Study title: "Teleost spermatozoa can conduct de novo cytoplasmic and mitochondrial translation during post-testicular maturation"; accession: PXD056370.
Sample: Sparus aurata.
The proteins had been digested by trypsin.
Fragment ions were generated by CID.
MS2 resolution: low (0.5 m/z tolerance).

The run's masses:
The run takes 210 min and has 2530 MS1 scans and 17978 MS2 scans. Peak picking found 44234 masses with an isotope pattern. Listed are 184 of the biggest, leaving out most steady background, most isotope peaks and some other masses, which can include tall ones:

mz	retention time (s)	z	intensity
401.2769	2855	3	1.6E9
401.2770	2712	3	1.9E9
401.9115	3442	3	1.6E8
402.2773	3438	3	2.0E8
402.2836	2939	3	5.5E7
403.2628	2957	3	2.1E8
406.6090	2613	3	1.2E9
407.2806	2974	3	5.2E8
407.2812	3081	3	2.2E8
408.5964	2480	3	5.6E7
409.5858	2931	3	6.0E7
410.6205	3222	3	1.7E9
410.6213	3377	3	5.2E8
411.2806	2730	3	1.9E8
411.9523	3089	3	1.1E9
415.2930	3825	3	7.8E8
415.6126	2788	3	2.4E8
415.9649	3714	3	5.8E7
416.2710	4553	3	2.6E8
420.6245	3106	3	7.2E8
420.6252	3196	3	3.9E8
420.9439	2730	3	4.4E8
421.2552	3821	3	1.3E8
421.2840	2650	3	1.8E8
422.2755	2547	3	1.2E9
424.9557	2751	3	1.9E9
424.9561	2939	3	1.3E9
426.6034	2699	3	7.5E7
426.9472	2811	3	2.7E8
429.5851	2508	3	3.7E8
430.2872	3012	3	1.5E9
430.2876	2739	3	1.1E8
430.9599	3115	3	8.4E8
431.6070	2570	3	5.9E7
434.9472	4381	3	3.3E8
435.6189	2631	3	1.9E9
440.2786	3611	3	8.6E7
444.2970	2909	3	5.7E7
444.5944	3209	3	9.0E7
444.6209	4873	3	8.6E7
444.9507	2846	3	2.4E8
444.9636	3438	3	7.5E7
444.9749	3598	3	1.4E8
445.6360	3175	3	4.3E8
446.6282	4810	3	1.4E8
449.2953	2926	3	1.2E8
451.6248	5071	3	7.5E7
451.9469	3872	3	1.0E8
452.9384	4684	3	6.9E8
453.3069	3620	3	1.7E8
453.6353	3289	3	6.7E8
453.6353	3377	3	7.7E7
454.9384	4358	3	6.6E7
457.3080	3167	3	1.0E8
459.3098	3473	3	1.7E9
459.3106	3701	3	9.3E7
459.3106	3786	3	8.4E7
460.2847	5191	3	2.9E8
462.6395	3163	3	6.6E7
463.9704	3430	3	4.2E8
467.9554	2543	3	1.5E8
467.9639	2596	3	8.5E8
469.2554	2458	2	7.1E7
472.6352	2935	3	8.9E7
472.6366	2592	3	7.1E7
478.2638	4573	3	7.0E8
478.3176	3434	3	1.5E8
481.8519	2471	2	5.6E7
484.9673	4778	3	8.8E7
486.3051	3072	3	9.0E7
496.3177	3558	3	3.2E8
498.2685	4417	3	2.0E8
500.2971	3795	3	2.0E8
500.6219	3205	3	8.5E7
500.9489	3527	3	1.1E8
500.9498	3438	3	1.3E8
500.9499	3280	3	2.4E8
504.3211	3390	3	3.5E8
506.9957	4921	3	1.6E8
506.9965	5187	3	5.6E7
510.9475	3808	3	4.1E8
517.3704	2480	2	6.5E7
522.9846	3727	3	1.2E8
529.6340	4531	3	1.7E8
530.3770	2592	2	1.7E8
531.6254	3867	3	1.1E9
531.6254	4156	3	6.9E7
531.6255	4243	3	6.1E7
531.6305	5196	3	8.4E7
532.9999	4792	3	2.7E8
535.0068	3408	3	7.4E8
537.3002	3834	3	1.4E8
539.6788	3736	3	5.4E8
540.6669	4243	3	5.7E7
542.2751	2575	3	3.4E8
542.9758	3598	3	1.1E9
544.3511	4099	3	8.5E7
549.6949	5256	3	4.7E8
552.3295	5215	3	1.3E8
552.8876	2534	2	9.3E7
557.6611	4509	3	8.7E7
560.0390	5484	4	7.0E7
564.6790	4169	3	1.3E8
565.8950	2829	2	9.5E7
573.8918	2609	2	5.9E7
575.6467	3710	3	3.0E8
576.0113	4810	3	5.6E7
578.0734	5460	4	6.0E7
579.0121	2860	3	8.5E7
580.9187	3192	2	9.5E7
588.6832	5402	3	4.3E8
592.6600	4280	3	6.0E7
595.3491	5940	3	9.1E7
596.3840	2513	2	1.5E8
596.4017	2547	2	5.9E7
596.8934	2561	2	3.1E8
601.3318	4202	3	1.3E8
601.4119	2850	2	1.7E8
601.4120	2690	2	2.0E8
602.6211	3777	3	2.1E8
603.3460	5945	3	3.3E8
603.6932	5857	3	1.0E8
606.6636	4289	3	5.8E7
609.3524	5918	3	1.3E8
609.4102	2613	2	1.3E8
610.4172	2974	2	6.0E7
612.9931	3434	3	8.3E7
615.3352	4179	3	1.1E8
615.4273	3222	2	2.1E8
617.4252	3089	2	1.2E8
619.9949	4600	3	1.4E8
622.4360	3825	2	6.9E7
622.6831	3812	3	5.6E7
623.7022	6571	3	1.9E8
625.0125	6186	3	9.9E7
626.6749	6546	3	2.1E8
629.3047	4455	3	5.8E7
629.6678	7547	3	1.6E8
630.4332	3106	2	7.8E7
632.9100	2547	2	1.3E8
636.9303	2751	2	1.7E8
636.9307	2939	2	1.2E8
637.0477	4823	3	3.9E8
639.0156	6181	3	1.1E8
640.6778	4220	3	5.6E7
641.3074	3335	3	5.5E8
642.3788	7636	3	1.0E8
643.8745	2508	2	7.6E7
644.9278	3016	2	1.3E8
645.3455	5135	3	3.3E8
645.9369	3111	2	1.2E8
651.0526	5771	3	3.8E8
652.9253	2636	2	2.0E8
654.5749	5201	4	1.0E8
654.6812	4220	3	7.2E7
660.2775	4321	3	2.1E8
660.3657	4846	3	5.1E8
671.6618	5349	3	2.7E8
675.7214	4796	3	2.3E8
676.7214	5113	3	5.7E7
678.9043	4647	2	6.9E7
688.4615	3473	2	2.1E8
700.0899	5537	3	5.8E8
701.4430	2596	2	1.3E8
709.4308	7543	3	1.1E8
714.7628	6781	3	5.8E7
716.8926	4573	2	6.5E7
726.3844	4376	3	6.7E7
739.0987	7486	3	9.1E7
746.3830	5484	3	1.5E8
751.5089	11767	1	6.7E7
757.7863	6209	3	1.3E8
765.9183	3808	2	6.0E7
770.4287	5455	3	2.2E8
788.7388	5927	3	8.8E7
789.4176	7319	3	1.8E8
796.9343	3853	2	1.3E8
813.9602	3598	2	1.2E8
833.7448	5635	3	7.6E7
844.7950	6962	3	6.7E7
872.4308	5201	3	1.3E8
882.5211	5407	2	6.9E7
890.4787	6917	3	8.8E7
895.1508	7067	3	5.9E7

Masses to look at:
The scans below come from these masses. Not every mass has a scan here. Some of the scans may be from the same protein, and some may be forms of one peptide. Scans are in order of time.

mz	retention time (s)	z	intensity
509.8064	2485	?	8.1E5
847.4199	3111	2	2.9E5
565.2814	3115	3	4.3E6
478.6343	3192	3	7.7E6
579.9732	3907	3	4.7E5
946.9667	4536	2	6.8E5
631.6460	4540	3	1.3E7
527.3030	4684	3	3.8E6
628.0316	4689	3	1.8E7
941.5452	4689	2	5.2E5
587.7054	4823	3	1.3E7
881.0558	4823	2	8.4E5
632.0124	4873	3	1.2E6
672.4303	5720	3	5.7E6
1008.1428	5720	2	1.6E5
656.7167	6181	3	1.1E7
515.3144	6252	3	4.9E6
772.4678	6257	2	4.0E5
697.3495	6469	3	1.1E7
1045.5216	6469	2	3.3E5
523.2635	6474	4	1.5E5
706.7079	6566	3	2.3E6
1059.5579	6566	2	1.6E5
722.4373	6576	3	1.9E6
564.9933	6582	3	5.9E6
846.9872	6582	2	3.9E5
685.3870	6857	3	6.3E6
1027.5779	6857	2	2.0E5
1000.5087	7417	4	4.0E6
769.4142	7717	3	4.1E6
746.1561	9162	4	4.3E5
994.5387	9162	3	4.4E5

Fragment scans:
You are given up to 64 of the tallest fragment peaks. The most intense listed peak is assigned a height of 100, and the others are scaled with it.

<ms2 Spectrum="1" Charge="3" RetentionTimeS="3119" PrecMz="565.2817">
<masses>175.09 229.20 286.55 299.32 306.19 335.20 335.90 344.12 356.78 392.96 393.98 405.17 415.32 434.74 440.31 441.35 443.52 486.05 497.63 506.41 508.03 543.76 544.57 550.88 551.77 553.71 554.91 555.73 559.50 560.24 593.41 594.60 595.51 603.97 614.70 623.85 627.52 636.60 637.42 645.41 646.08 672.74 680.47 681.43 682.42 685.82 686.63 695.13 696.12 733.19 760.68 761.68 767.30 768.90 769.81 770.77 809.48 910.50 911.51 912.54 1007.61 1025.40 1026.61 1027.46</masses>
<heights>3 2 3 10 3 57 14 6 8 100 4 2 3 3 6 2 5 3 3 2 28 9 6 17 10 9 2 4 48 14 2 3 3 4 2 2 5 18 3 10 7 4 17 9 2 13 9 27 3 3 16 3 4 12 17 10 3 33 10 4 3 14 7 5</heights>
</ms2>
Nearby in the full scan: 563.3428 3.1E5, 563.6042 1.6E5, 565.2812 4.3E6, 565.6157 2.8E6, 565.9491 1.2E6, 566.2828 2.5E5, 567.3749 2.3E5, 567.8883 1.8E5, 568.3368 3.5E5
Top hit: [+229.1629]-ARPDDTESSTVMR [0.99]
Ion assignments: y1 175.09; y2 306.19; y4 506.41; y5 593.41; y6 680.47; y7 809.48; y8 910.50; y9 1025.40; b4++ 335.20; b5++ 392.96; b6++ 443.52; b7++ 508.03; b10++ 645.41; b11++ 695.13; b12++ 760.68; b2-NH3 440.31; b10-H2O++ 636.60; b11-H2O++ 685.82; parent-H2O+++ 559.50; b2-NH3 iso1 441.35; y6 iso1 681.43; y8 iso1 911.51

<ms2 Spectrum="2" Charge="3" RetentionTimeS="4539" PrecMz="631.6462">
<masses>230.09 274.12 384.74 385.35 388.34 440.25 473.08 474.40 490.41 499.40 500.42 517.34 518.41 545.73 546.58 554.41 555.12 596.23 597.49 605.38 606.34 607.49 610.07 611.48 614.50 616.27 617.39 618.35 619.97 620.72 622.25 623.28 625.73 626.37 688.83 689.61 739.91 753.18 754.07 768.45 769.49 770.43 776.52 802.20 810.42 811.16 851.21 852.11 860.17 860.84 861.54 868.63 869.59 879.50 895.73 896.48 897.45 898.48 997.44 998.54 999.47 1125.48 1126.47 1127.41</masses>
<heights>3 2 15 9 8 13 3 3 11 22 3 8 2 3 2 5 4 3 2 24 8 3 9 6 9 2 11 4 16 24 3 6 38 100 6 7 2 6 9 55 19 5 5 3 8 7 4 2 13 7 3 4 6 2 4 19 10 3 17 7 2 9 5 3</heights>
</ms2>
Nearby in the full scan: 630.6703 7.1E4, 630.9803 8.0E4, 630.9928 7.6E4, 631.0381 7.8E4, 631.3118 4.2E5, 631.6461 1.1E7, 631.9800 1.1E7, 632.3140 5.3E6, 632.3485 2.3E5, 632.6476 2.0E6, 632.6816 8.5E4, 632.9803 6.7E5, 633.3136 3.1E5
Top hit: [+229.1629]-LMMYQTQHNENVR [0.99]
Ion assignments: y3 388.34; y4 517.34; y6++ 384.74; b2 474.40; b3 605.38; b9++ 688.83; b11++ 810.42; b12++ 860.17; b6-H2O++ or y8-H2O++ 490.41; y8++ or b6++ 499.40; y6 or b4 768.45; y7 or b5 896.48; y8 or b6 997.44; y9 or b7 1125.48; parent-H2O+++ 625.73; y4 iso1 518.41; b3 iso1 606.34

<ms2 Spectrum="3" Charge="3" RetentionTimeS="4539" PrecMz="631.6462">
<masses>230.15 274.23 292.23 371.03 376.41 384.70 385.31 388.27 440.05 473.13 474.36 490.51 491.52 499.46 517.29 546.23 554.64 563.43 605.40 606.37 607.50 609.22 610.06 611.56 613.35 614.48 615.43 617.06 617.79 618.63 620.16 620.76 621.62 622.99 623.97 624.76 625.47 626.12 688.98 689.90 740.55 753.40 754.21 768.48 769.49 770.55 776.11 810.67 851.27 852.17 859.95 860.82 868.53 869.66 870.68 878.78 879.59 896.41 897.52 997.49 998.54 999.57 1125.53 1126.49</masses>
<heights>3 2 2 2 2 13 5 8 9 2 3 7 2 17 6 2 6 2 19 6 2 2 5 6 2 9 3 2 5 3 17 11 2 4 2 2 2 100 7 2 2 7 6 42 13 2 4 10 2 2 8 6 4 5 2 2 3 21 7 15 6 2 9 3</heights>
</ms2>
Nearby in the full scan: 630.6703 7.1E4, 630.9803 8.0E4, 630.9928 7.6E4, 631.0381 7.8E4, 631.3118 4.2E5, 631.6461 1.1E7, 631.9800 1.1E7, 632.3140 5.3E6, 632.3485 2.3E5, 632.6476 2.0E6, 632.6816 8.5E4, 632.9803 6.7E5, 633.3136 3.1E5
The same precursor as scan 2 and at about the same time. The peaks in common include scan 2's b2, b3, b9++, b11++, b12++, y3, y4 and y6++.
Top hit: [+229.1629]-LMMYQTQHNENVR [0.99]
Ion assignments: y2 274.23; y3 388.27; y4 517.29; y6++ 384.70; b2 474.36; b3 605.40; b9++ 688.98; b10++ 753.40; b11++ 810.67; b12++ 859.95; b6++ or y8++ 499.46; y6 or b4 768.48; y7 or b5 896.41; y8 or b6 997.49; y9 or b7 1125.53; b3 iso1 606.37

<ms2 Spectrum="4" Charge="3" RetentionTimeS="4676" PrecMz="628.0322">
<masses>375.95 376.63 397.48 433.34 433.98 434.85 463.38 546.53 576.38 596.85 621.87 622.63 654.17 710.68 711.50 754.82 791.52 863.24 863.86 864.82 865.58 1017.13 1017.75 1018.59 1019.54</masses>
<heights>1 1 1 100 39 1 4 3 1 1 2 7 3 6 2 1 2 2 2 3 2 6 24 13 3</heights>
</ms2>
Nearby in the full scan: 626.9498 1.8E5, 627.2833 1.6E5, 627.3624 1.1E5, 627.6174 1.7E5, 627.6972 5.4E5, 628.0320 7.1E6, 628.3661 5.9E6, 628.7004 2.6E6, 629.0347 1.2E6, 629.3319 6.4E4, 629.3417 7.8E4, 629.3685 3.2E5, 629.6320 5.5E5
Top hit: [+229.1629]-K[+229.1629]YDPETNLSK[+229.1629] [0.99]
Ion assignments: y2 463.38; y5 791.52; y7 1017.75; b3++ 433.34; b5++ 546.53; b7++ 654.17; b8++ 710.68; y7 iso1 1018.59

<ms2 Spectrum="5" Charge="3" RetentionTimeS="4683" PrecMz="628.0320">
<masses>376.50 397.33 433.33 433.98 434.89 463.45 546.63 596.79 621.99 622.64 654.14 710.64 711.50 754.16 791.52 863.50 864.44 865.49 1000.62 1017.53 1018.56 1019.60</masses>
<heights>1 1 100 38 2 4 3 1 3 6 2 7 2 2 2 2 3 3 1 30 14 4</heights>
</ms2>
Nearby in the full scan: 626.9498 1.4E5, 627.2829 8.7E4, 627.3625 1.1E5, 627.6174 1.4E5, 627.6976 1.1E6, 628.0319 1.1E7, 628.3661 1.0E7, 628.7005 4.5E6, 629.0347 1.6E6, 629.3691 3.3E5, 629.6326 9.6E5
The same precursor as scan 4 and at about the same time. Recurring here: scan 4's b3++, b5++, b7++, b8++, y2, y5 and y7.
Top hit: [+229.1629]-K[+229.1629]YDPETNLSK[+229.1629] [0.99]
Ion assignments: y2 463.45; y5 791.52; y7 1017.53; b3 865.49; b3++ 433.33; b5++ 546.63; b7++ 654.14; b8++ 710.64; y7 iso1 1018.56

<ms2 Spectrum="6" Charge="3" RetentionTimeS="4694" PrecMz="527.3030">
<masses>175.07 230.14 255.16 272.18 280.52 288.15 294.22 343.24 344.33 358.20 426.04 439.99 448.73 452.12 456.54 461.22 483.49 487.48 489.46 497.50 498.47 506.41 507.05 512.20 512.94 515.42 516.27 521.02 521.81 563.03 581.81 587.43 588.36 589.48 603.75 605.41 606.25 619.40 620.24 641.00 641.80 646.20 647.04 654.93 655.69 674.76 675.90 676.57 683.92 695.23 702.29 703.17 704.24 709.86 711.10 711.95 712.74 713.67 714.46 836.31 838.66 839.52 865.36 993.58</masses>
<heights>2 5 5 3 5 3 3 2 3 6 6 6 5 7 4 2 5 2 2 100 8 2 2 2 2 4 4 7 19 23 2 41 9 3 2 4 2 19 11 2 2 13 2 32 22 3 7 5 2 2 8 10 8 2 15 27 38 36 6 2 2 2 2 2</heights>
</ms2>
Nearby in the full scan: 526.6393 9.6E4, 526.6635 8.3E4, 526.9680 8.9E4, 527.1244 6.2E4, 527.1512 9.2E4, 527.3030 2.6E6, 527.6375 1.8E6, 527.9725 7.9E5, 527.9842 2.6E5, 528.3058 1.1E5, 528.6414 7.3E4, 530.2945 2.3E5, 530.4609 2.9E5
Top hit: [+229.1629]-K[+229.1629]QYDMLAPR [0.99]
Ion assignments: y2 272.18; y3 343.24; y6 702.29; y7 865.36; b5++ 563.03; b6++ 619.40; b7++ 654.93; b8++ 703.17; y2-NH3 255.16; b4++ or y8++ 497.50; b1 or y5 587.43

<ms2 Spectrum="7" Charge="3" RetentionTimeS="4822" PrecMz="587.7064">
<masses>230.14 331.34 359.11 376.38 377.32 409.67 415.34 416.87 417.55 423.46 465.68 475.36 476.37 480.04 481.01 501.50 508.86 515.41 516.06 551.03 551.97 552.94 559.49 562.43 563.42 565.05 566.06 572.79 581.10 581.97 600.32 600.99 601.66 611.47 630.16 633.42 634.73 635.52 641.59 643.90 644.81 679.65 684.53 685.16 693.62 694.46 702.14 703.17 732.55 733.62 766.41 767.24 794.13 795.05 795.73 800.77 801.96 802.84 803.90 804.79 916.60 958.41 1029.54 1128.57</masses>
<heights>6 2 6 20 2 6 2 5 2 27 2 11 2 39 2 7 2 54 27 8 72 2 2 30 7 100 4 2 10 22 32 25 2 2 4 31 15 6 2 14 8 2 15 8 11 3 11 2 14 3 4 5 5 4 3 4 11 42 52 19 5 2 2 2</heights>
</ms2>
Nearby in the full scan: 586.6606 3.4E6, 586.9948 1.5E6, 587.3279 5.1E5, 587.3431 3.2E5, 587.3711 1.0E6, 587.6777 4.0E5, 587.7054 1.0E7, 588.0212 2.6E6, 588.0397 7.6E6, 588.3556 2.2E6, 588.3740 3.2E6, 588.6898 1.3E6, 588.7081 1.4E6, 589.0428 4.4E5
Top hit: [+229.1629]-EK[+229.1629]ELAVASVK[+229.1629] [0.99]
Ion assignments: y1 376.38; y2 475.36; y3 562.43; y4 633.42; y5 732.55; y7 916.60; y9++ 702.14; b3++ 423.46; b4++ 480.04; b5++ 515.41; b6++ 565.05; b7++ 600.32; b8++ 643.90; b9++ 693.62; b9-H2O++ 684.53; a1 331.34; parent-H2O+++ 581.97; y1 iso1 377.32; y2 iso1 476.37; y3 iso1 563.42; y5 iso1 733.62

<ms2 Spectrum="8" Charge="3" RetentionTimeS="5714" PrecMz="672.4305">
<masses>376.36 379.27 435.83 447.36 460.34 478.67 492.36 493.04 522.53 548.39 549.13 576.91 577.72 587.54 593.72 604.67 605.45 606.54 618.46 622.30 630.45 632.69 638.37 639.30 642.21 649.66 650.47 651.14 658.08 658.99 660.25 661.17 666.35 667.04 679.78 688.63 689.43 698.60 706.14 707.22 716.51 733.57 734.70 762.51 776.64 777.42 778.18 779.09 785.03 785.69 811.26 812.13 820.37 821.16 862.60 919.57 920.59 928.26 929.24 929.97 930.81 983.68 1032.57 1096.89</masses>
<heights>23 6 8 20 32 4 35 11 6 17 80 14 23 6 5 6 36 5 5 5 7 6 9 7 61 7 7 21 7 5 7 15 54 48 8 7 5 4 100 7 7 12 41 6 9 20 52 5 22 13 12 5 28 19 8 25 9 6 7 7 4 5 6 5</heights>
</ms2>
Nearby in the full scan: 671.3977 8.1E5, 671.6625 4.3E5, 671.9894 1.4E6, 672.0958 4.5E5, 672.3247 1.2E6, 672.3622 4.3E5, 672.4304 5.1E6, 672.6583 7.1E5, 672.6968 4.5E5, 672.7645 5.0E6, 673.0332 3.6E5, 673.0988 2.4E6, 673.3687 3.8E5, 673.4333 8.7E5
Top hit: [+229.1629]-K[+229.1629]AVLLIGEQGTAK[+229.1629] [0.99]
Ion assignments: y1 376.36; y2 447.36; y3 548.39; y4 605.45; y5 733.57; y6 862.60; y7 919.57; y7++ 460.34; y8 1032.57; b1 587.54; b4++ 435.83; b5 983.68; b5++ 492.36; b6 1096.89; b6++ 549.13; b7++ 577.72; b8++ 642.21; b9++ 706.14; b10++ 734.70; b11++ 785.03; b12++ 820.37; y5-NH3 716.51; parent-H2O+++ 666.35; y4 iso1 606.54; y7 iso1 920.59

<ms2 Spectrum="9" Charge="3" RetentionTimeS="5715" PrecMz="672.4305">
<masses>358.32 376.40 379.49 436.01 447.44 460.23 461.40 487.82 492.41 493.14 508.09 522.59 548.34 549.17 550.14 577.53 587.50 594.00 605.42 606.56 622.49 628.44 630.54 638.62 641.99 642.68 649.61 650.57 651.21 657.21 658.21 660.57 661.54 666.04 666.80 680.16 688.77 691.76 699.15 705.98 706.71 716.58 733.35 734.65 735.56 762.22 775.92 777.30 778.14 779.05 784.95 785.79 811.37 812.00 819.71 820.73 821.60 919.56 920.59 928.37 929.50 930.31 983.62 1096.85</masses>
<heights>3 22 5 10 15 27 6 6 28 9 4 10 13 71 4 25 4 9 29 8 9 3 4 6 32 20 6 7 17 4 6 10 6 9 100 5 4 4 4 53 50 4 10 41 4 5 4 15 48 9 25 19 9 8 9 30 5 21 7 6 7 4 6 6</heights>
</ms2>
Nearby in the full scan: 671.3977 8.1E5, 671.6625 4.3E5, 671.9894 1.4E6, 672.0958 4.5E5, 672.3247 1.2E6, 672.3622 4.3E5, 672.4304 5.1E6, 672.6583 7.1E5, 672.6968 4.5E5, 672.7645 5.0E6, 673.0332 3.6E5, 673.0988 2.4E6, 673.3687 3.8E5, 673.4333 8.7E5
The same precursor as scan 8 and at about the same time. Recurring here: scan 8's b12++, y1, y2, y3, y4, y5, y7 and y7++.
Top hit: [+229.1629]-K[+229.1629]AVLLIGEQGTAK[+229.1629] [0.99]
Ion assignments: y1 376.40; y2 447.44; y3 548.34; y4 605.42; y5 733.35; y7 919.56; y7++ 460.23; b4++ 436.01; b5 983.62; b5++ 492.41; b6 1096.85; b6++ 549.17; b7++ 577.53; b8++ 641.99; b9++ 705.98; b10++ 734.65; b11++ 784.95; b12++ 820.73; parent-H2O+++ 666.80; y4 iso1 606.56; y7 iso1 920.59

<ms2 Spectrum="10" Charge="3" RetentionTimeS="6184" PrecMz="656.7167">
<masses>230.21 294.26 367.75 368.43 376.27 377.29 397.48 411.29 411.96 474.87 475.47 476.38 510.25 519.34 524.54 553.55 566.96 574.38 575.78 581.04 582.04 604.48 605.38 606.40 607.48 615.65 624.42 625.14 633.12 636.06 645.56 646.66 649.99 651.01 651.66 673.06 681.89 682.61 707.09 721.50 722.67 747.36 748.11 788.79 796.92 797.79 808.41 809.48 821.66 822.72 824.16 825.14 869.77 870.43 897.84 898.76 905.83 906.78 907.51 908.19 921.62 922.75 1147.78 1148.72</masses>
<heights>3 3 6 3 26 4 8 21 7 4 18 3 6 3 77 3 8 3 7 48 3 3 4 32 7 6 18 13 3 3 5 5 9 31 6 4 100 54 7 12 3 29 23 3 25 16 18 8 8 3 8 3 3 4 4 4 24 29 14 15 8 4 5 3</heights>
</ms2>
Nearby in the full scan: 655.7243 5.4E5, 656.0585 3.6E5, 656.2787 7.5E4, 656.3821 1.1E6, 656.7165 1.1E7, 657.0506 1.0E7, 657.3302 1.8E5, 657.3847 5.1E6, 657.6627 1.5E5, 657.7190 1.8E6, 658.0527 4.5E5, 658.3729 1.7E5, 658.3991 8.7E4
Top hit: [+229.1629]-K[+229.1629]FSPEISDMVK[+229.1629] [0.99]
Ion assignments: y1 376.27; y2 475.47; y3 606.40; y4 721.50; y5 808.41; y6 921.62; y8 1147.78; y8++ 574.38; b1++ 294.26; b2++ 367.75; b3 821.66; b3++ 411.29; b5++ 524.54; b6++ 581.04; b7++ 624.42; b8++ 681.89; b9++ 747.36; b10++ 796.92; parent-H2O+++ 651.01; y1 iso1 377.29; y2 iso1 476.38; y3 iso1 607.48; y4 iso1 722.67; y5 iso1 809.48; b3 iso1 822.72; y6 iso1 922.75; y8 iso1 1148.72

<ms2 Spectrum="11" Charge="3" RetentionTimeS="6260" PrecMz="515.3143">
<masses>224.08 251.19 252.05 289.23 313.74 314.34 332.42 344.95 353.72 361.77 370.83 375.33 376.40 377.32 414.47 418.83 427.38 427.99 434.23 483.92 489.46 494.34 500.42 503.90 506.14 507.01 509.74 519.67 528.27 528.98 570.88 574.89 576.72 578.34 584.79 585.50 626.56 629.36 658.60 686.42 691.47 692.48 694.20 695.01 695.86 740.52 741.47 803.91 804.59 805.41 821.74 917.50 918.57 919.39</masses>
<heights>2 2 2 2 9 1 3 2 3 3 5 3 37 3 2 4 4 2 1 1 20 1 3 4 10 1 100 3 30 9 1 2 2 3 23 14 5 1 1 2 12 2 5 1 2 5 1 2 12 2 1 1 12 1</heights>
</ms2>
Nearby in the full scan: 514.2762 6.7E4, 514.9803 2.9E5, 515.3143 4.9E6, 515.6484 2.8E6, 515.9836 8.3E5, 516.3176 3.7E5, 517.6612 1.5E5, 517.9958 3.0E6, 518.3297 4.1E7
Top hit: [+229.1629]-FNSIINHIK[+229.1629] [0.99]
Ion assignments: y1 376.40; y2 489.46; y3 626.56; y3++ 313.74; y4 740.52; y4++ 370.83; y5++ 427.38; b1 377.32; b3 578.34; b4 691.47; b5 804.59; b6 918.57; b7++ 528.27; b8++ or y8++ 584.79; parent-H2O+++ 509.74; b4 iso1 692.48; y4 iso1 741.47; b5 iso1 805.41; b6 iso1 919.39

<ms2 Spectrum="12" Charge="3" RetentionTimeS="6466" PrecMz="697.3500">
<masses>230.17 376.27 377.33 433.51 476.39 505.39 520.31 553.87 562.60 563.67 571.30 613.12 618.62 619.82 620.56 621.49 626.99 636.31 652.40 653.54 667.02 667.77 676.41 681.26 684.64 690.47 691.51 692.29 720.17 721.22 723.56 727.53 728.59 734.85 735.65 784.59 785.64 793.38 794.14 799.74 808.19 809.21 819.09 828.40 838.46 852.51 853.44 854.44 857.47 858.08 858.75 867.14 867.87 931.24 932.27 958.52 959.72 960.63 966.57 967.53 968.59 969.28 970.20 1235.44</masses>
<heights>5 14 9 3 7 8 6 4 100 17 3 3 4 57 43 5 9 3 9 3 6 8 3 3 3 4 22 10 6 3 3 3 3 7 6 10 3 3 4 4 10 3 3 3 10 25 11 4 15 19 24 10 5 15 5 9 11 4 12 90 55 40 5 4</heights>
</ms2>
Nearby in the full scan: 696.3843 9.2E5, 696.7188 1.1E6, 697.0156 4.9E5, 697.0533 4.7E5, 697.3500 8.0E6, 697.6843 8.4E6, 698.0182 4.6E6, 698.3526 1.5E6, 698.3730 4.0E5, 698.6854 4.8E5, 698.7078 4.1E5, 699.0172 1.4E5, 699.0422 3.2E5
Top hit: [+229.1629]-FVC[+57.0215]SEDREWFEK[+229.1629] [0.99]
Ion assignments: y1 376.27; y2 505.39; y3 652.40; y4 838.46; y5 967.53; y7++ 619.82; y10++ 808.19; y11++ 857.47; b2 476.39; b3 636.31; b5 852.51; b8++ 626.99; b10++ 793.38; b11++ 858.08; b10-H2O++ 784.59; y6++ or b7++ 562.60; parent-H2O+++ 691.51; y3 iso1 653.54; b5 iso1 853.44; y5 iso1 968.59

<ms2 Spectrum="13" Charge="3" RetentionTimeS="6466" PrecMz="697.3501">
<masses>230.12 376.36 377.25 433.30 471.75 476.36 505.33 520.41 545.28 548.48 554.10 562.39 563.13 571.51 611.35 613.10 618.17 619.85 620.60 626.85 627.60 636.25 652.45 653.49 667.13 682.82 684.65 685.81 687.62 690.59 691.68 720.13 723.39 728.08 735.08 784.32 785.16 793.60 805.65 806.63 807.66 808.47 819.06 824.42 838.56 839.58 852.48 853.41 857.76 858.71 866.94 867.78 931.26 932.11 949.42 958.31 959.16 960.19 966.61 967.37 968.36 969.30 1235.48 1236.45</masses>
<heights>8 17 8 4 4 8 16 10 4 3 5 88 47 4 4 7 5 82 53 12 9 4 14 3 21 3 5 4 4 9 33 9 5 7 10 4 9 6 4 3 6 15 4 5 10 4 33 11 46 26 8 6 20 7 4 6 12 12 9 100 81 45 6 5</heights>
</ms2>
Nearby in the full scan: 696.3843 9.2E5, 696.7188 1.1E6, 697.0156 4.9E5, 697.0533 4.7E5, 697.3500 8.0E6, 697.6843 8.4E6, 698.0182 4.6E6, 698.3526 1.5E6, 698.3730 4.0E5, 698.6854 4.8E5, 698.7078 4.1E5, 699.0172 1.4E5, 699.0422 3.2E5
The same precursor as scan 12 and at about the same time. Recurring here: scan 12's b5, b8++, b10++, y1, y2, y3, y4 and y7++.
Top hit: [+229.1629]-FVC[+57.0215]SEDREWFEK[+229.1629] [0.99]
Ion assignments: y1 376.36; y2 505.33; y3 652.45; y4 838.56; y7++ 619.85; y8++ 684.65; y9++ 728.08; b2 476.36; b3 636.25; b4 723.39; b5 852.48; b8++ 626.85; b9++ 720.13; b10++ 793.60; y6++ or b7++ 562.39; y11++ or b11++ 857.76; b6 or y5 967.37; parent-H2O+++ 691.68; y3 iso1 653.49; y4 iso1 839.58; b5 iso1 853.41

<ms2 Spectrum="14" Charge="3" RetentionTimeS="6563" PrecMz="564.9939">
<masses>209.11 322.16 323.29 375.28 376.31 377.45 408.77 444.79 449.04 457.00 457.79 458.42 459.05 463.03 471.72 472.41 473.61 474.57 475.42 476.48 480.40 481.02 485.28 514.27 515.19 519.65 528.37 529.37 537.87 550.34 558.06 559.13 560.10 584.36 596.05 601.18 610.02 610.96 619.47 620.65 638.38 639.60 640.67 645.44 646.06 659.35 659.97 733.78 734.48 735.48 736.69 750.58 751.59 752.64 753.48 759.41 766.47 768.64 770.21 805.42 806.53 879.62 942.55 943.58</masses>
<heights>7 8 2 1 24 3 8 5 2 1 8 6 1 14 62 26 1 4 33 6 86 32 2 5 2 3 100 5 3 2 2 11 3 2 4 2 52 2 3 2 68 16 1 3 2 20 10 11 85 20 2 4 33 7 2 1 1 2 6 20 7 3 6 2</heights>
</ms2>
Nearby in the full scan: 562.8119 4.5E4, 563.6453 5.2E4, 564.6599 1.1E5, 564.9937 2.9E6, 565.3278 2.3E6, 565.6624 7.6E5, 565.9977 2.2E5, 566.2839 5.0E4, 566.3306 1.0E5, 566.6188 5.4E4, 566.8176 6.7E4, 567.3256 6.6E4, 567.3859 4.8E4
Top hit: [+229.1629]-IFEDAHLYVK[+229.1629] [0.99]
Ion assignments: y1 376.31; y2 475.42; y3 638.38; y4 751.59; y5++ 444.79; y6++ 480.40; y7++ 537.87; b3 619.47; b4 734.48; b5 805.42; b6 942.55; b6++ 471.72; b7++ 528.37; b8++ 610.02; b9++ 659.35; y2-NH3 458.42; b2-H2O 472.41; b6-H2O++ 463.03; parent-H2O+++ 559.13; y1 iso1 377.45; y2 iso1 476.48; b3 iso1 620.65; b4 iso1 735.48; y4 iso1 752.64; b5 iso1 806.53; b6 iso1 943.58

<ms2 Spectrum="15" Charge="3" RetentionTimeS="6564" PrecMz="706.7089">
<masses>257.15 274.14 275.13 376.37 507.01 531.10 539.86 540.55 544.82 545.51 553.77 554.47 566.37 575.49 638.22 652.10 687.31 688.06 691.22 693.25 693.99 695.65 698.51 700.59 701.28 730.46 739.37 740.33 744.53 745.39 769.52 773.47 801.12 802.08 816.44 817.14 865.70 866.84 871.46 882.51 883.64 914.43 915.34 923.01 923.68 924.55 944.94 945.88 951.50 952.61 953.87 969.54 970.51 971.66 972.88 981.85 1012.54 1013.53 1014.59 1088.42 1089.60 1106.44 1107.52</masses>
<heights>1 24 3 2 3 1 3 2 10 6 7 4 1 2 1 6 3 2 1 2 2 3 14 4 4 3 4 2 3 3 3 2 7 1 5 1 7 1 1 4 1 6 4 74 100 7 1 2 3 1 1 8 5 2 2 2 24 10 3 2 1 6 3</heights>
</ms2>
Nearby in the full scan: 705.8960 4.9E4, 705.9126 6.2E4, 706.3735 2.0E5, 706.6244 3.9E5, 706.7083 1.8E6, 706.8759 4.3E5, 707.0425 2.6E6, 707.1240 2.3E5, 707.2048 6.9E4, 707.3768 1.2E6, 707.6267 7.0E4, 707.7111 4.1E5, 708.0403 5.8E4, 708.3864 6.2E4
Top hit: [+229.1629]-YFTQLSHPVANLEDVR [0.99]
Ion assignments: y2 274.14; y7 816.44; y9 1012.54; y9++ 507.01; y10++ 575.49; y13++ 739.37; b4 769.52; b5 882.51; b6 969.54; b7 1106.44; b7++ 553.77; b10++ 687.31; b11++ 744.53; b12++ 801.12; b14++ 923.01; y13-H2O++ 730.46; b6-H2O 951.50; b7-H2O++ 544.82; b5 iso1 883.64; b6-H2O iso1 952.61; b6 iso1 970.51; y9 iso1 1013.53; b7 iso1 1107.52

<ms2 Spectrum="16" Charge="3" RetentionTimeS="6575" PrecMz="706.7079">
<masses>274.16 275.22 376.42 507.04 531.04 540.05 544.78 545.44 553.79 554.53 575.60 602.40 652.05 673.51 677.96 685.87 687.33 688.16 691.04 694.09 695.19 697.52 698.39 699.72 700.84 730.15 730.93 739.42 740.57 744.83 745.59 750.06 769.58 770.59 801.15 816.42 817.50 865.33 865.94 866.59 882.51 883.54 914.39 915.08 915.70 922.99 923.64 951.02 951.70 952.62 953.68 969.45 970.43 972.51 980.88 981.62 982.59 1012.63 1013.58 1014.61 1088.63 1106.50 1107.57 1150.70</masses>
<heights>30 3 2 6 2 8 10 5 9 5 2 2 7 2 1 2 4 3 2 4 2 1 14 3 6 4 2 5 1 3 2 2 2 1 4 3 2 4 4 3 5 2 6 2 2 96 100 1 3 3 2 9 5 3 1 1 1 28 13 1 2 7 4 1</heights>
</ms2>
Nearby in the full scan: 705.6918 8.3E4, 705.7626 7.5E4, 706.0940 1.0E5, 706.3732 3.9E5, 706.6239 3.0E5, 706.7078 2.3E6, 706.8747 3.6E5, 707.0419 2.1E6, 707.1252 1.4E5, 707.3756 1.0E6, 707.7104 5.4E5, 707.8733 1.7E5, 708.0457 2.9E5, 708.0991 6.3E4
The same precursor as scan 15 and at about the same time. Shared peaks include scan 15's b7, b7++, b10++, b14++, y2, y7, y9 and y13++.
Top hit: [+229.1629]-YFTQLSHPVANLEDVR [0.99]
Ion assignments: y2 274.16; y7 816.42; y9 1012.63; y13++ 739.42; b5 882.51; b6 969.45; b7 1106.50; b7++ 553.79; b8++ 602.40; b9++ 652.05; b10++ 687.33; b14++ 922.99; b15++ 972.51; b7-H2O++ 544.78; y7 iso1 817.50; b5 iso1 883.54; b6 iso1 970.43; y9 iso1 1013.58; b7 iso1 1107.57

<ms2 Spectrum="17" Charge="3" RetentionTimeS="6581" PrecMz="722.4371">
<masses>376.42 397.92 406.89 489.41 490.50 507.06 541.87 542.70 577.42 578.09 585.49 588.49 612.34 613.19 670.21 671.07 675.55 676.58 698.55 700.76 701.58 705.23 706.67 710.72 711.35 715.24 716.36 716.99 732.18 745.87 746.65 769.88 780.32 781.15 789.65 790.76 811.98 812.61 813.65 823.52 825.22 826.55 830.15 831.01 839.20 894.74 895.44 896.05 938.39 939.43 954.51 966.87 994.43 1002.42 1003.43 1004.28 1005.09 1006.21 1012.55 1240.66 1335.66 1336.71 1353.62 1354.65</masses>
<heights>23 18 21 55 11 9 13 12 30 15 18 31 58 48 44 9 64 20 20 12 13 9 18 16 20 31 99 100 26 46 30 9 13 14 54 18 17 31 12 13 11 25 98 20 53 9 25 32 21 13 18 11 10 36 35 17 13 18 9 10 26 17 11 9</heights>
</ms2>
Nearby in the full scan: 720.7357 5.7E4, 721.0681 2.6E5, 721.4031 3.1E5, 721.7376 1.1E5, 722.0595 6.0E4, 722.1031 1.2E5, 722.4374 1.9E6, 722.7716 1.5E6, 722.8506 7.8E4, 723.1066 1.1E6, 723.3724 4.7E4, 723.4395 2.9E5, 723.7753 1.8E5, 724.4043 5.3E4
Top hit: [+229.1629]-ELLLQQQASLHSVIK[+229.1629] [0.99]
Ion assignments: y1 376.42; y2 489.41; y3 588.49; y4 675.55; y5 812.61; y5++ 406.89; y7++ 507.06; y10++ 670.21; b3 585.49; b4 698.55; b5 826.55; b6 954.51; b7++ 541.87; b8++ 577.42; b9 1240.66; b11++ 745.87; b12++ 789.65; b13++ 839.20; b13-H2O++ 830.15; y2 iso1 490.50; y4 iso1 676.58; y5 iso1 813.65

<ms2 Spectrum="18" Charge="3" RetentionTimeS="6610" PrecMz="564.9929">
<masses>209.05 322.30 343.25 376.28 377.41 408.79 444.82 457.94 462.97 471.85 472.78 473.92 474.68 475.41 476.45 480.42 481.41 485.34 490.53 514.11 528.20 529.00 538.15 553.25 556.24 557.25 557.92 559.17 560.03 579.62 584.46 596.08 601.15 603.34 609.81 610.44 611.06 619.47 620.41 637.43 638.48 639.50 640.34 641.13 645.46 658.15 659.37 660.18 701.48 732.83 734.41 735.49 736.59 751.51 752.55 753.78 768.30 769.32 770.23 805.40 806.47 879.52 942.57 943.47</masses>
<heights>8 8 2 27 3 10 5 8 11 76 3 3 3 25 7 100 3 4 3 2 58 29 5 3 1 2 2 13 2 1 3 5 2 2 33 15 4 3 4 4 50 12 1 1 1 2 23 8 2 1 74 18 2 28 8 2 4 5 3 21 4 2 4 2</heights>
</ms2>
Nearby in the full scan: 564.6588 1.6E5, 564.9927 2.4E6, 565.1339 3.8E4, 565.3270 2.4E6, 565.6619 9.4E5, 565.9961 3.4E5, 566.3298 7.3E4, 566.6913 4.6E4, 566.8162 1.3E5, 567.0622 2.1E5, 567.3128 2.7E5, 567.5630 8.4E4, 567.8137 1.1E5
Same precursor as scan 14. Recurring here: scan 14's b8++, b9++, y1, y2, y3, y4, y5++ and y6++.
Top hit: [+229.1629]-IFEDAHLYVK[+229.1629] [0.99]
Ion assignments: y1 376.28; y2 475.41; y3 638.48; y4 751.51; y5++ 444.82; y6++ 480.42; b1 343.25; b3 619.47; b4 734.41; b5 805.40; b6++ 471.85; b7++ 528.20; b8++ 609.81; b9++ 659.37; y3-H2O 620.41; b6-H2O++ 462.97; parent-H2O+++ 559.17; y1 iso1 377.41; y2 iso1 476.45; y3 iso1 639.50; b4 iso1 735.49; y4 iso1 752.55; b5 iso1 806.47

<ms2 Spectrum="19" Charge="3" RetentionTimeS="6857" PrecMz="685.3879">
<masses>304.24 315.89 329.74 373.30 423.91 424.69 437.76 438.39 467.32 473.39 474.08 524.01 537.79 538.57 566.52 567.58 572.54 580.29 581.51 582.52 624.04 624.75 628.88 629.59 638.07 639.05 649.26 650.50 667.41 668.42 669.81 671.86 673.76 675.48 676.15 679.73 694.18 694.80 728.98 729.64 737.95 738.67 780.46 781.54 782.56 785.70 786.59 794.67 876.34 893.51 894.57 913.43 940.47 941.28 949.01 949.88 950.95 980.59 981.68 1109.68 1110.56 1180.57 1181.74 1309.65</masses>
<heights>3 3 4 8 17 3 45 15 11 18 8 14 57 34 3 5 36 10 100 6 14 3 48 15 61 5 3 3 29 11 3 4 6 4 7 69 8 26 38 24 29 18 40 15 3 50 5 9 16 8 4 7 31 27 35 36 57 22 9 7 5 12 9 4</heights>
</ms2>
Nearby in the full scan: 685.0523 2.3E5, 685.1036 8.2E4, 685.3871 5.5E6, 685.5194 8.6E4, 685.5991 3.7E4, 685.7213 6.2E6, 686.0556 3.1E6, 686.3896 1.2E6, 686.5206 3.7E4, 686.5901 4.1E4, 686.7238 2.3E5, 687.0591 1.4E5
Top hit: [+229.1629]-K[+229.1629]ASEAESILSLYER [0.99]
Ion assignments: y2 304.24; y3 467.32; y4 580.29; y5 667.41; y6 780.46; y7 893.51; y8 980.59; y9 1109.68; y10 1180.57; y11 1309.65; b2++ 329.74; b3++ 373.30; b4++ 437.76; b5++ 473.39; b6++ 537.79; b7++ 581.51; b8++ 638.07; b9++ 694.80; b10++ 737.95; b11++ 794.67; b12++ 876.34; b13++ 940.47; y5-H2O 649.26; b7-H2O++ 572.54; b8-H2O++ 628.88; b10-H2O++ 728.98; b11-H2O++ 785.70; parent-H2O+++ 679.73; y5 iso1 668.42; y6 iso1 781.54; y7 iso1 894.57; y8 iso1 981.68; y9 iso1 1110.56; y10 iso1 1181.74

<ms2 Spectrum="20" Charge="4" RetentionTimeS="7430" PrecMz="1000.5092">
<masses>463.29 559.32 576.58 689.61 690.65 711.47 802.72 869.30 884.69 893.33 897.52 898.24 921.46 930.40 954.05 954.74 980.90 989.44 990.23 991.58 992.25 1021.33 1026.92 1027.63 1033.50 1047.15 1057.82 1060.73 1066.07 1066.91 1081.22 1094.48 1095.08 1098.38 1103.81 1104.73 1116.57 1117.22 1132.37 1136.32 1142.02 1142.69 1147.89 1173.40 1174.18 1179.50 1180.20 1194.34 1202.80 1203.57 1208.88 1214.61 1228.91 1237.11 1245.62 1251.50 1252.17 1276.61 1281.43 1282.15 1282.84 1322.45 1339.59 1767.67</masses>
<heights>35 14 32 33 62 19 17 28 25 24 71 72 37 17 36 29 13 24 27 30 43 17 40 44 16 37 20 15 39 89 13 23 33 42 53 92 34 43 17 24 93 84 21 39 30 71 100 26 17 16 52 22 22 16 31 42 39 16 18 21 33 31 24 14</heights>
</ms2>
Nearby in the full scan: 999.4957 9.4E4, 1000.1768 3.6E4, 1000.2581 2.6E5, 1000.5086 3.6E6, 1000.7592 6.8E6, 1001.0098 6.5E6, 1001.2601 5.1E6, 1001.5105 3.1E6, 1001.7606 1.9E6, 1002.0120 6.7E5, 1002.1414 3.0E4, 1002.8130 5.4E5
Top hit: no reliable match

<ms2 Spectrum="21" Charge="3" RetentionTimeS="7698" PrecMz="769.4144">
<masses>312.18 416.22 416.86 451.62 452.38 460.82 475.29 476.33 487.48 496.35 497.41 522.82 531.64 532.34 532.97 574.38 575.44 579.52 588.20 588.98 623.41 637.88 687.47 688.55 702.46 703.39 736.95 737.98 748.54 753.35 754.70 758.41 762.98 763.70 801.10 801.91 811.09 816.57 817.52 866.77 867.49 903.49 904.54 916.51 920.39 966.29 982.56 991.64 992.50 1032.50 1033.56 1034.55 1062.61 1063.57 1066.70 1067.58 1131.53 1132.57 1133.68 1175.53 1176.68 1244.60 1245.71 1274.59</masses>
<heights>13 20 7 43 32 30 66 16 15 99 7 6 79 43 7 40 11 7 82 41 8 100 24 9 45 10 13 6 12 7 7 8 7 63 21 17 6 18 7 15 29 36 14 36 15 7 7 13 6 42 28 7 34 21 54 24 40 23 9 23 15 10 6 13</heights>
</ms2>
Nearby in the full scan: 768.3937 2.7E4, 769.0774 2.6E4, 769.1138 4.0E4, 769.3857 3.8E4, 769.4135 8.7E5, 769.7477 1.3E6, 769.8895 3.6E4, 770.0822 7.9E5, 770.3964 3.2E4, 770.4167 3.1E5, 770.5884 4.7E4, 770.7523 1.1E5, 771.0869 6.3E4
Top hit: [+229.1629]-IYNQTAAALVESELVYHR [0.99]
Ion assignments: y2 312.18; y3 475.29; y4 574.38; y5 687.47; y6 816.57; y7 903.49; y8 1032.50; y9 1131.53; y10 1244.60; y17++ 982.56; b4 748.54; b6 920.39; b7 991.64; b8 1062.61; b9++ 588.20; b10++ 637.88; b11++ 702.46; b15++ 916.51; b17++ 1066.70; b9-H2O++ 579.52; b12-H2O++ 736.95; parent-H2O+++ 763.70; y3 iso1 476.33; y4 iso1 575.44; y5 iso1 688.55; y6 iso1 817.52; y7 iso1 904.54; b7 iso1 992.50; y8 iso1 1033.56; b8 iso1 1063.57; y9 iso1 1132.57; y10 iso1 1245.71

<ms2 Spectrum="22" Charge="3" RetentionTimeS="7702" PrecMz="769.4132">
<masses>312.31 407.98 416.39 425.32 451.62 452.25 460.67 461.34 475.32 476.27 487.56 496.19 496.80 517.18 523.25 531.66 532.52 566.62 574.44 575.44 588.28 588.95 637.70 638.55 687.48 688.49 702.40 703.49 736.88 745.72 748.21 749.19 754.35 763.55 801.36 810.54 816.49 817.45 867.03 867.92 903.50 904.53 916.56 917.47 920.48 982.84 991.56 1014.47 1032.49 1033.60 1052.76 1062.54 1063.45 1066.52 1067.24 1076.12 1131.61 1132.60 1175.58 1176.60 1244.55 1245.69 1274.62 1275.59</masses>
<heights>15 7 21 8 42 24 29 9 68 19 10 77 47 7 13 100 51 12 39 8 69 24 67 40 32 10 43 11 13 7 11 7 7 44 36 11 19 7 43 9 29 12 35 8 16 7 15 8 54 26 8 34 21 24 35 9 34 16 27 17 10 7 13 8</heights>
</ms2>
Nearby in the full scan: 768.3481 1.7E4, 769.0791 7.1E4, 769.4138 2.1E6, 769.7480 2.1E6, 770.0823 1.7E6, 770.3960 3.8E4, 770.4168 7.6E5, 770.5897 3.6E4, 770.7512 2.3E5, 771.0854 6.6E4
The same precursor as scan 21 and at about the same time. Shared peaks include that scan's y4, y5, y6, y7, y8, y9, y10 and y17++.
Top hit: [+229.1629]-IYNQTAAALVESELVYHR [0.99]
Ion assignments: y2 312.31; y3 475.32; y4 574.44; y5 687.48; y6 816.49; y7 903.50; y7++ 452.25; y8 1032.49; y8++ 517.18; y9 1131.61; y9++ 566.62; y10 1244.55; y17++ 982.84; b6 920.48; b7 991.56; b8 1062.54; b9 1175.58; b9++ 588.28; b10 1274.62; b10++ 637.70; b11++ 702.40; b13++ 810.54; b14++ 867.03; b15++ 916.56; b17++ 1066.52; y8-H2O 1014.47; b13-H2O++ 801.36; parent-H2O+++ 763.55; y3 iso1 476.27; y4 iso1 575.44; y5 iso1 688.49; y6 iso1 817.45; y7 iso1 904.53; y8 iso1 1033.60; b8 iso1 1063.45; y9 iso1 1132.60; b9 iso1 1176.60; y10 iso1 1245.69; b10 iso1 1275.59

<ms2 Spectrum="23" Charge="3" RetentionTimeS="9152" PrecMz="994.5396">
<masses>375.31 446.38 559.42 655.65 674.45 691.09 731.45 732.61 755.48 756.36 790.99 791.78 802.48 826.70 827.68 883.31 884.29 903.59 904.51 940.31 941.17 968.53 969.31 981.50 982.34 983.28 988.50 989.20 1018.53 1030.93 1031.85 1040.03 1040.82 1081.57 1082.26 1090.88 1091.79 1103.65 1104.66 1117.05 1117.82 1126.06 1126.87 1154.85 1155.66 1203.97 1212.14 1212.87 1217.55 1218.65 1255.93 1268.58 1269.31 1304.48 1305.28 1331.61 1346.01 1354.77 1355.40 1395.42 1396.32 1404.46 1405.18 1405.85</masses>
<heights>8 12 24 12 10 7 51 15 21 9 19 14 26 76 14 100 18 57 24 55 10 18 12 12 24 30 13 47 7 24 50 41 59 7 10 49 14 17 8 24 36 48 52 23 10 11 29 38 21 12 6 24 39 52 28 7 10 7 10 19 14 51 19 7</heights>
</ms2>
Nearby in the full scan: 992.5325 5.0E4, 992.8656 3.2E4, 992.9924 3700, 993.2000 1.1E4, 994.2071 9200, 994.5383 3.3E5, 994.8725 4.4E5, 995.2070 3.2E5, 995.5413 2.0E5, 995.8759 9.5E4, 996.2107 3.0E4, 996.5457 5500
Top hit: [+229.1629]-LEAARPALEEAEAALNTVTAGDIATVR [0.99]
Ion assignments: y3 375.31; y4 446.38; y5 559.42; y6 674.45; y7 731.45; y8 802.48; y9 903.59; y11 1103.65; y12 1217.55; y25++ 1255.93; b10++ 655.65; b11++ 691.09; b12++ 755.48; b13++ 790.99; b14++ 826.70; b15++ 883.31; b16++ 940.31; b18++ 1040.03; b19++ 1090.88; b20++ 1126.06; b21++ 1154.85; b22++ 1212.14; b23++ 1268.58; b24++ 1304.48; b25++ 1354.77; b26++ 1404.46; b19-H2O++ 1081.57; b25-H2O++ 1346.01; b26-H2O++ 1395.42; y7 iso1 732.61; y9 iso1 904.51; y11 iso1 1104.66; y12 iso1 1218.65

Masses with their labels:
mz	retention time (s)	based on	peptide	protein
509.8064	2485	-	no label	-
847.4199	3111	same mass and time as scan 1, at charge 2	[+229.1629]-ARPDDTESSTVMR	DNAH8
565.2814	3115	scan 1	[+229.1629]-ARPDDTESSTVMR	DNAH8
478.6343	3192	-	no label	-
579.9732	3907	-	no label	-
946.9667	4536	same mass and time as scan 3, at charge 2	[+229.1629]-LMMYQTQHNENVR	DNAH8
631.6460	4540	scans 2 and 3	[+229.1629]-LMMYQTQHNENVR	DNAH8
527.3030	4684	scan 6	[+229.1629]-K[+229.1629]QYDMLAPR	DNAH8
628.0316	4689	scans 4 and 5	[+229.1629]-K[+229.1629]YDPETNLSK[+229.1629]	DNAH8
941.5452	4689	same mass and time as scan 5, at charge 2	[+229.1629]-K[+229.1629]YDPETNLSK[+229.1629]	DNAH8
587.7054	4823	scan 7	[+229.1629]-EK[+229.1629]ELAVASVK[+229.1629]	DNAH8
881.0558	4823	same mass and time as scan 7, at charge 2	[+229.1629]-EK[+229.1629]ELAVASVK[+229.1629]	DNAH8
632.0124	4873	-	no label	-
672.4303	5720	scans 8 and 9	[+229.1629]-K[+229.1629]AVLLIGEQGTAK[+229.1629]	DNAH8
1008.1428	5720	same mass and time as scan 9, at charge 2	[+229.1629]-K[+229.1629]AVLLIGEQGTAK[+229.1629]	DNAH8
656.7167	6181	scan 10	[+229.1629]-K[+229.1629]FSPEISDMVK[+229.1629]	DNAH8
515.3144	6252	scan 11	[+229.1629]-FNSIINHIK[+229.1629]	DNAH8
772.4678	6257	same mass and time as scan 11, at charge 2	[+229.1629]-FNSIINHIK[+229.1629]	DNAH8
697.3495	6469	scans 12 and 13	[+229.1629]-FVC[+57.0215]SEDREWFEK[+229.1629]	DNAH8
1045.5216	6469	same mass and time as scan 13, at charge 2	[+229.1629]-FVC[+57.0215]SEDREWFEK[+229.1629]	DNAH8
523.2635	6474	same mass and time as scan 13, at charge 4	[+229.1629]-FVC[+57.0215]SEDREWFEK[+229.1629]	DNAH8
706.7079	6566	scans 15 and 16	[+229.1629]-YFTQLSHPVANLEDVR	DNAH8
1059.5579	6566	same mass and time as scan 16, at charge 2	[+229.1629]-YFTQLSHPVANLEDVR	DNAH8
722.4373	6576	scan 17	[+229.1629]-ELLLQQQASLHSVIK[+229.1629]	DNAH8
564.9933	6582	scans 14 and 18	[+229.1629]-IFEDAHLYVK[+229.1629]	DNAH8
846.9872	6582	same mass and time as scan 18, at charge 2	[+229.1629]-IFEDAHLYVK[+229.1629]	DNAH8
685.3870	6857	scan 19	[+229.1629]-K[+229.1629]ASEAESILSLYER	DNAH8
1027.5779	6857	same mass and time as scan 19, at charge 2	[+229.1629]-K[+229.1629]ASEAESILSLYER	DNAH8
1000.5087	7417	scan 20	no label	-
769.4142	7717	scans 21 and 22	[+229.1629]-IYNQTAAALVESELVYHR	DNAH8
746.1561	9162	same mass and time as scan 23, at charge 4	[+229.1629]-LEAARPALEEAEAALNTVTAGDIATVR	DNAH8
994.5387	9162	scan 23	[+229.1629]-LEAARPALEEAEAALNTVTAGDIATVR	DNAH8

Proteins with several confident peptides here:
- Scans 1, 2, 3, 4, 5, 6, 7, 8, 9, 10, 11, 12, 13, 14, 15, 16, 17, 18, 19, 21, 22 and 23: 15 peptides of Dynein axonemal heavy chain 8 (DNAH8, A0A671YVZ2). These scans cover residues 100-108, 324-332, 458-475, 682-697, 1174-1188, 1555-1567, 1801-1824, 1966-1978, 1988-1997, 2136-2146, 2216-2227, 2290-2302, 2600-2609 and 2656-2682 of its 3997 residues.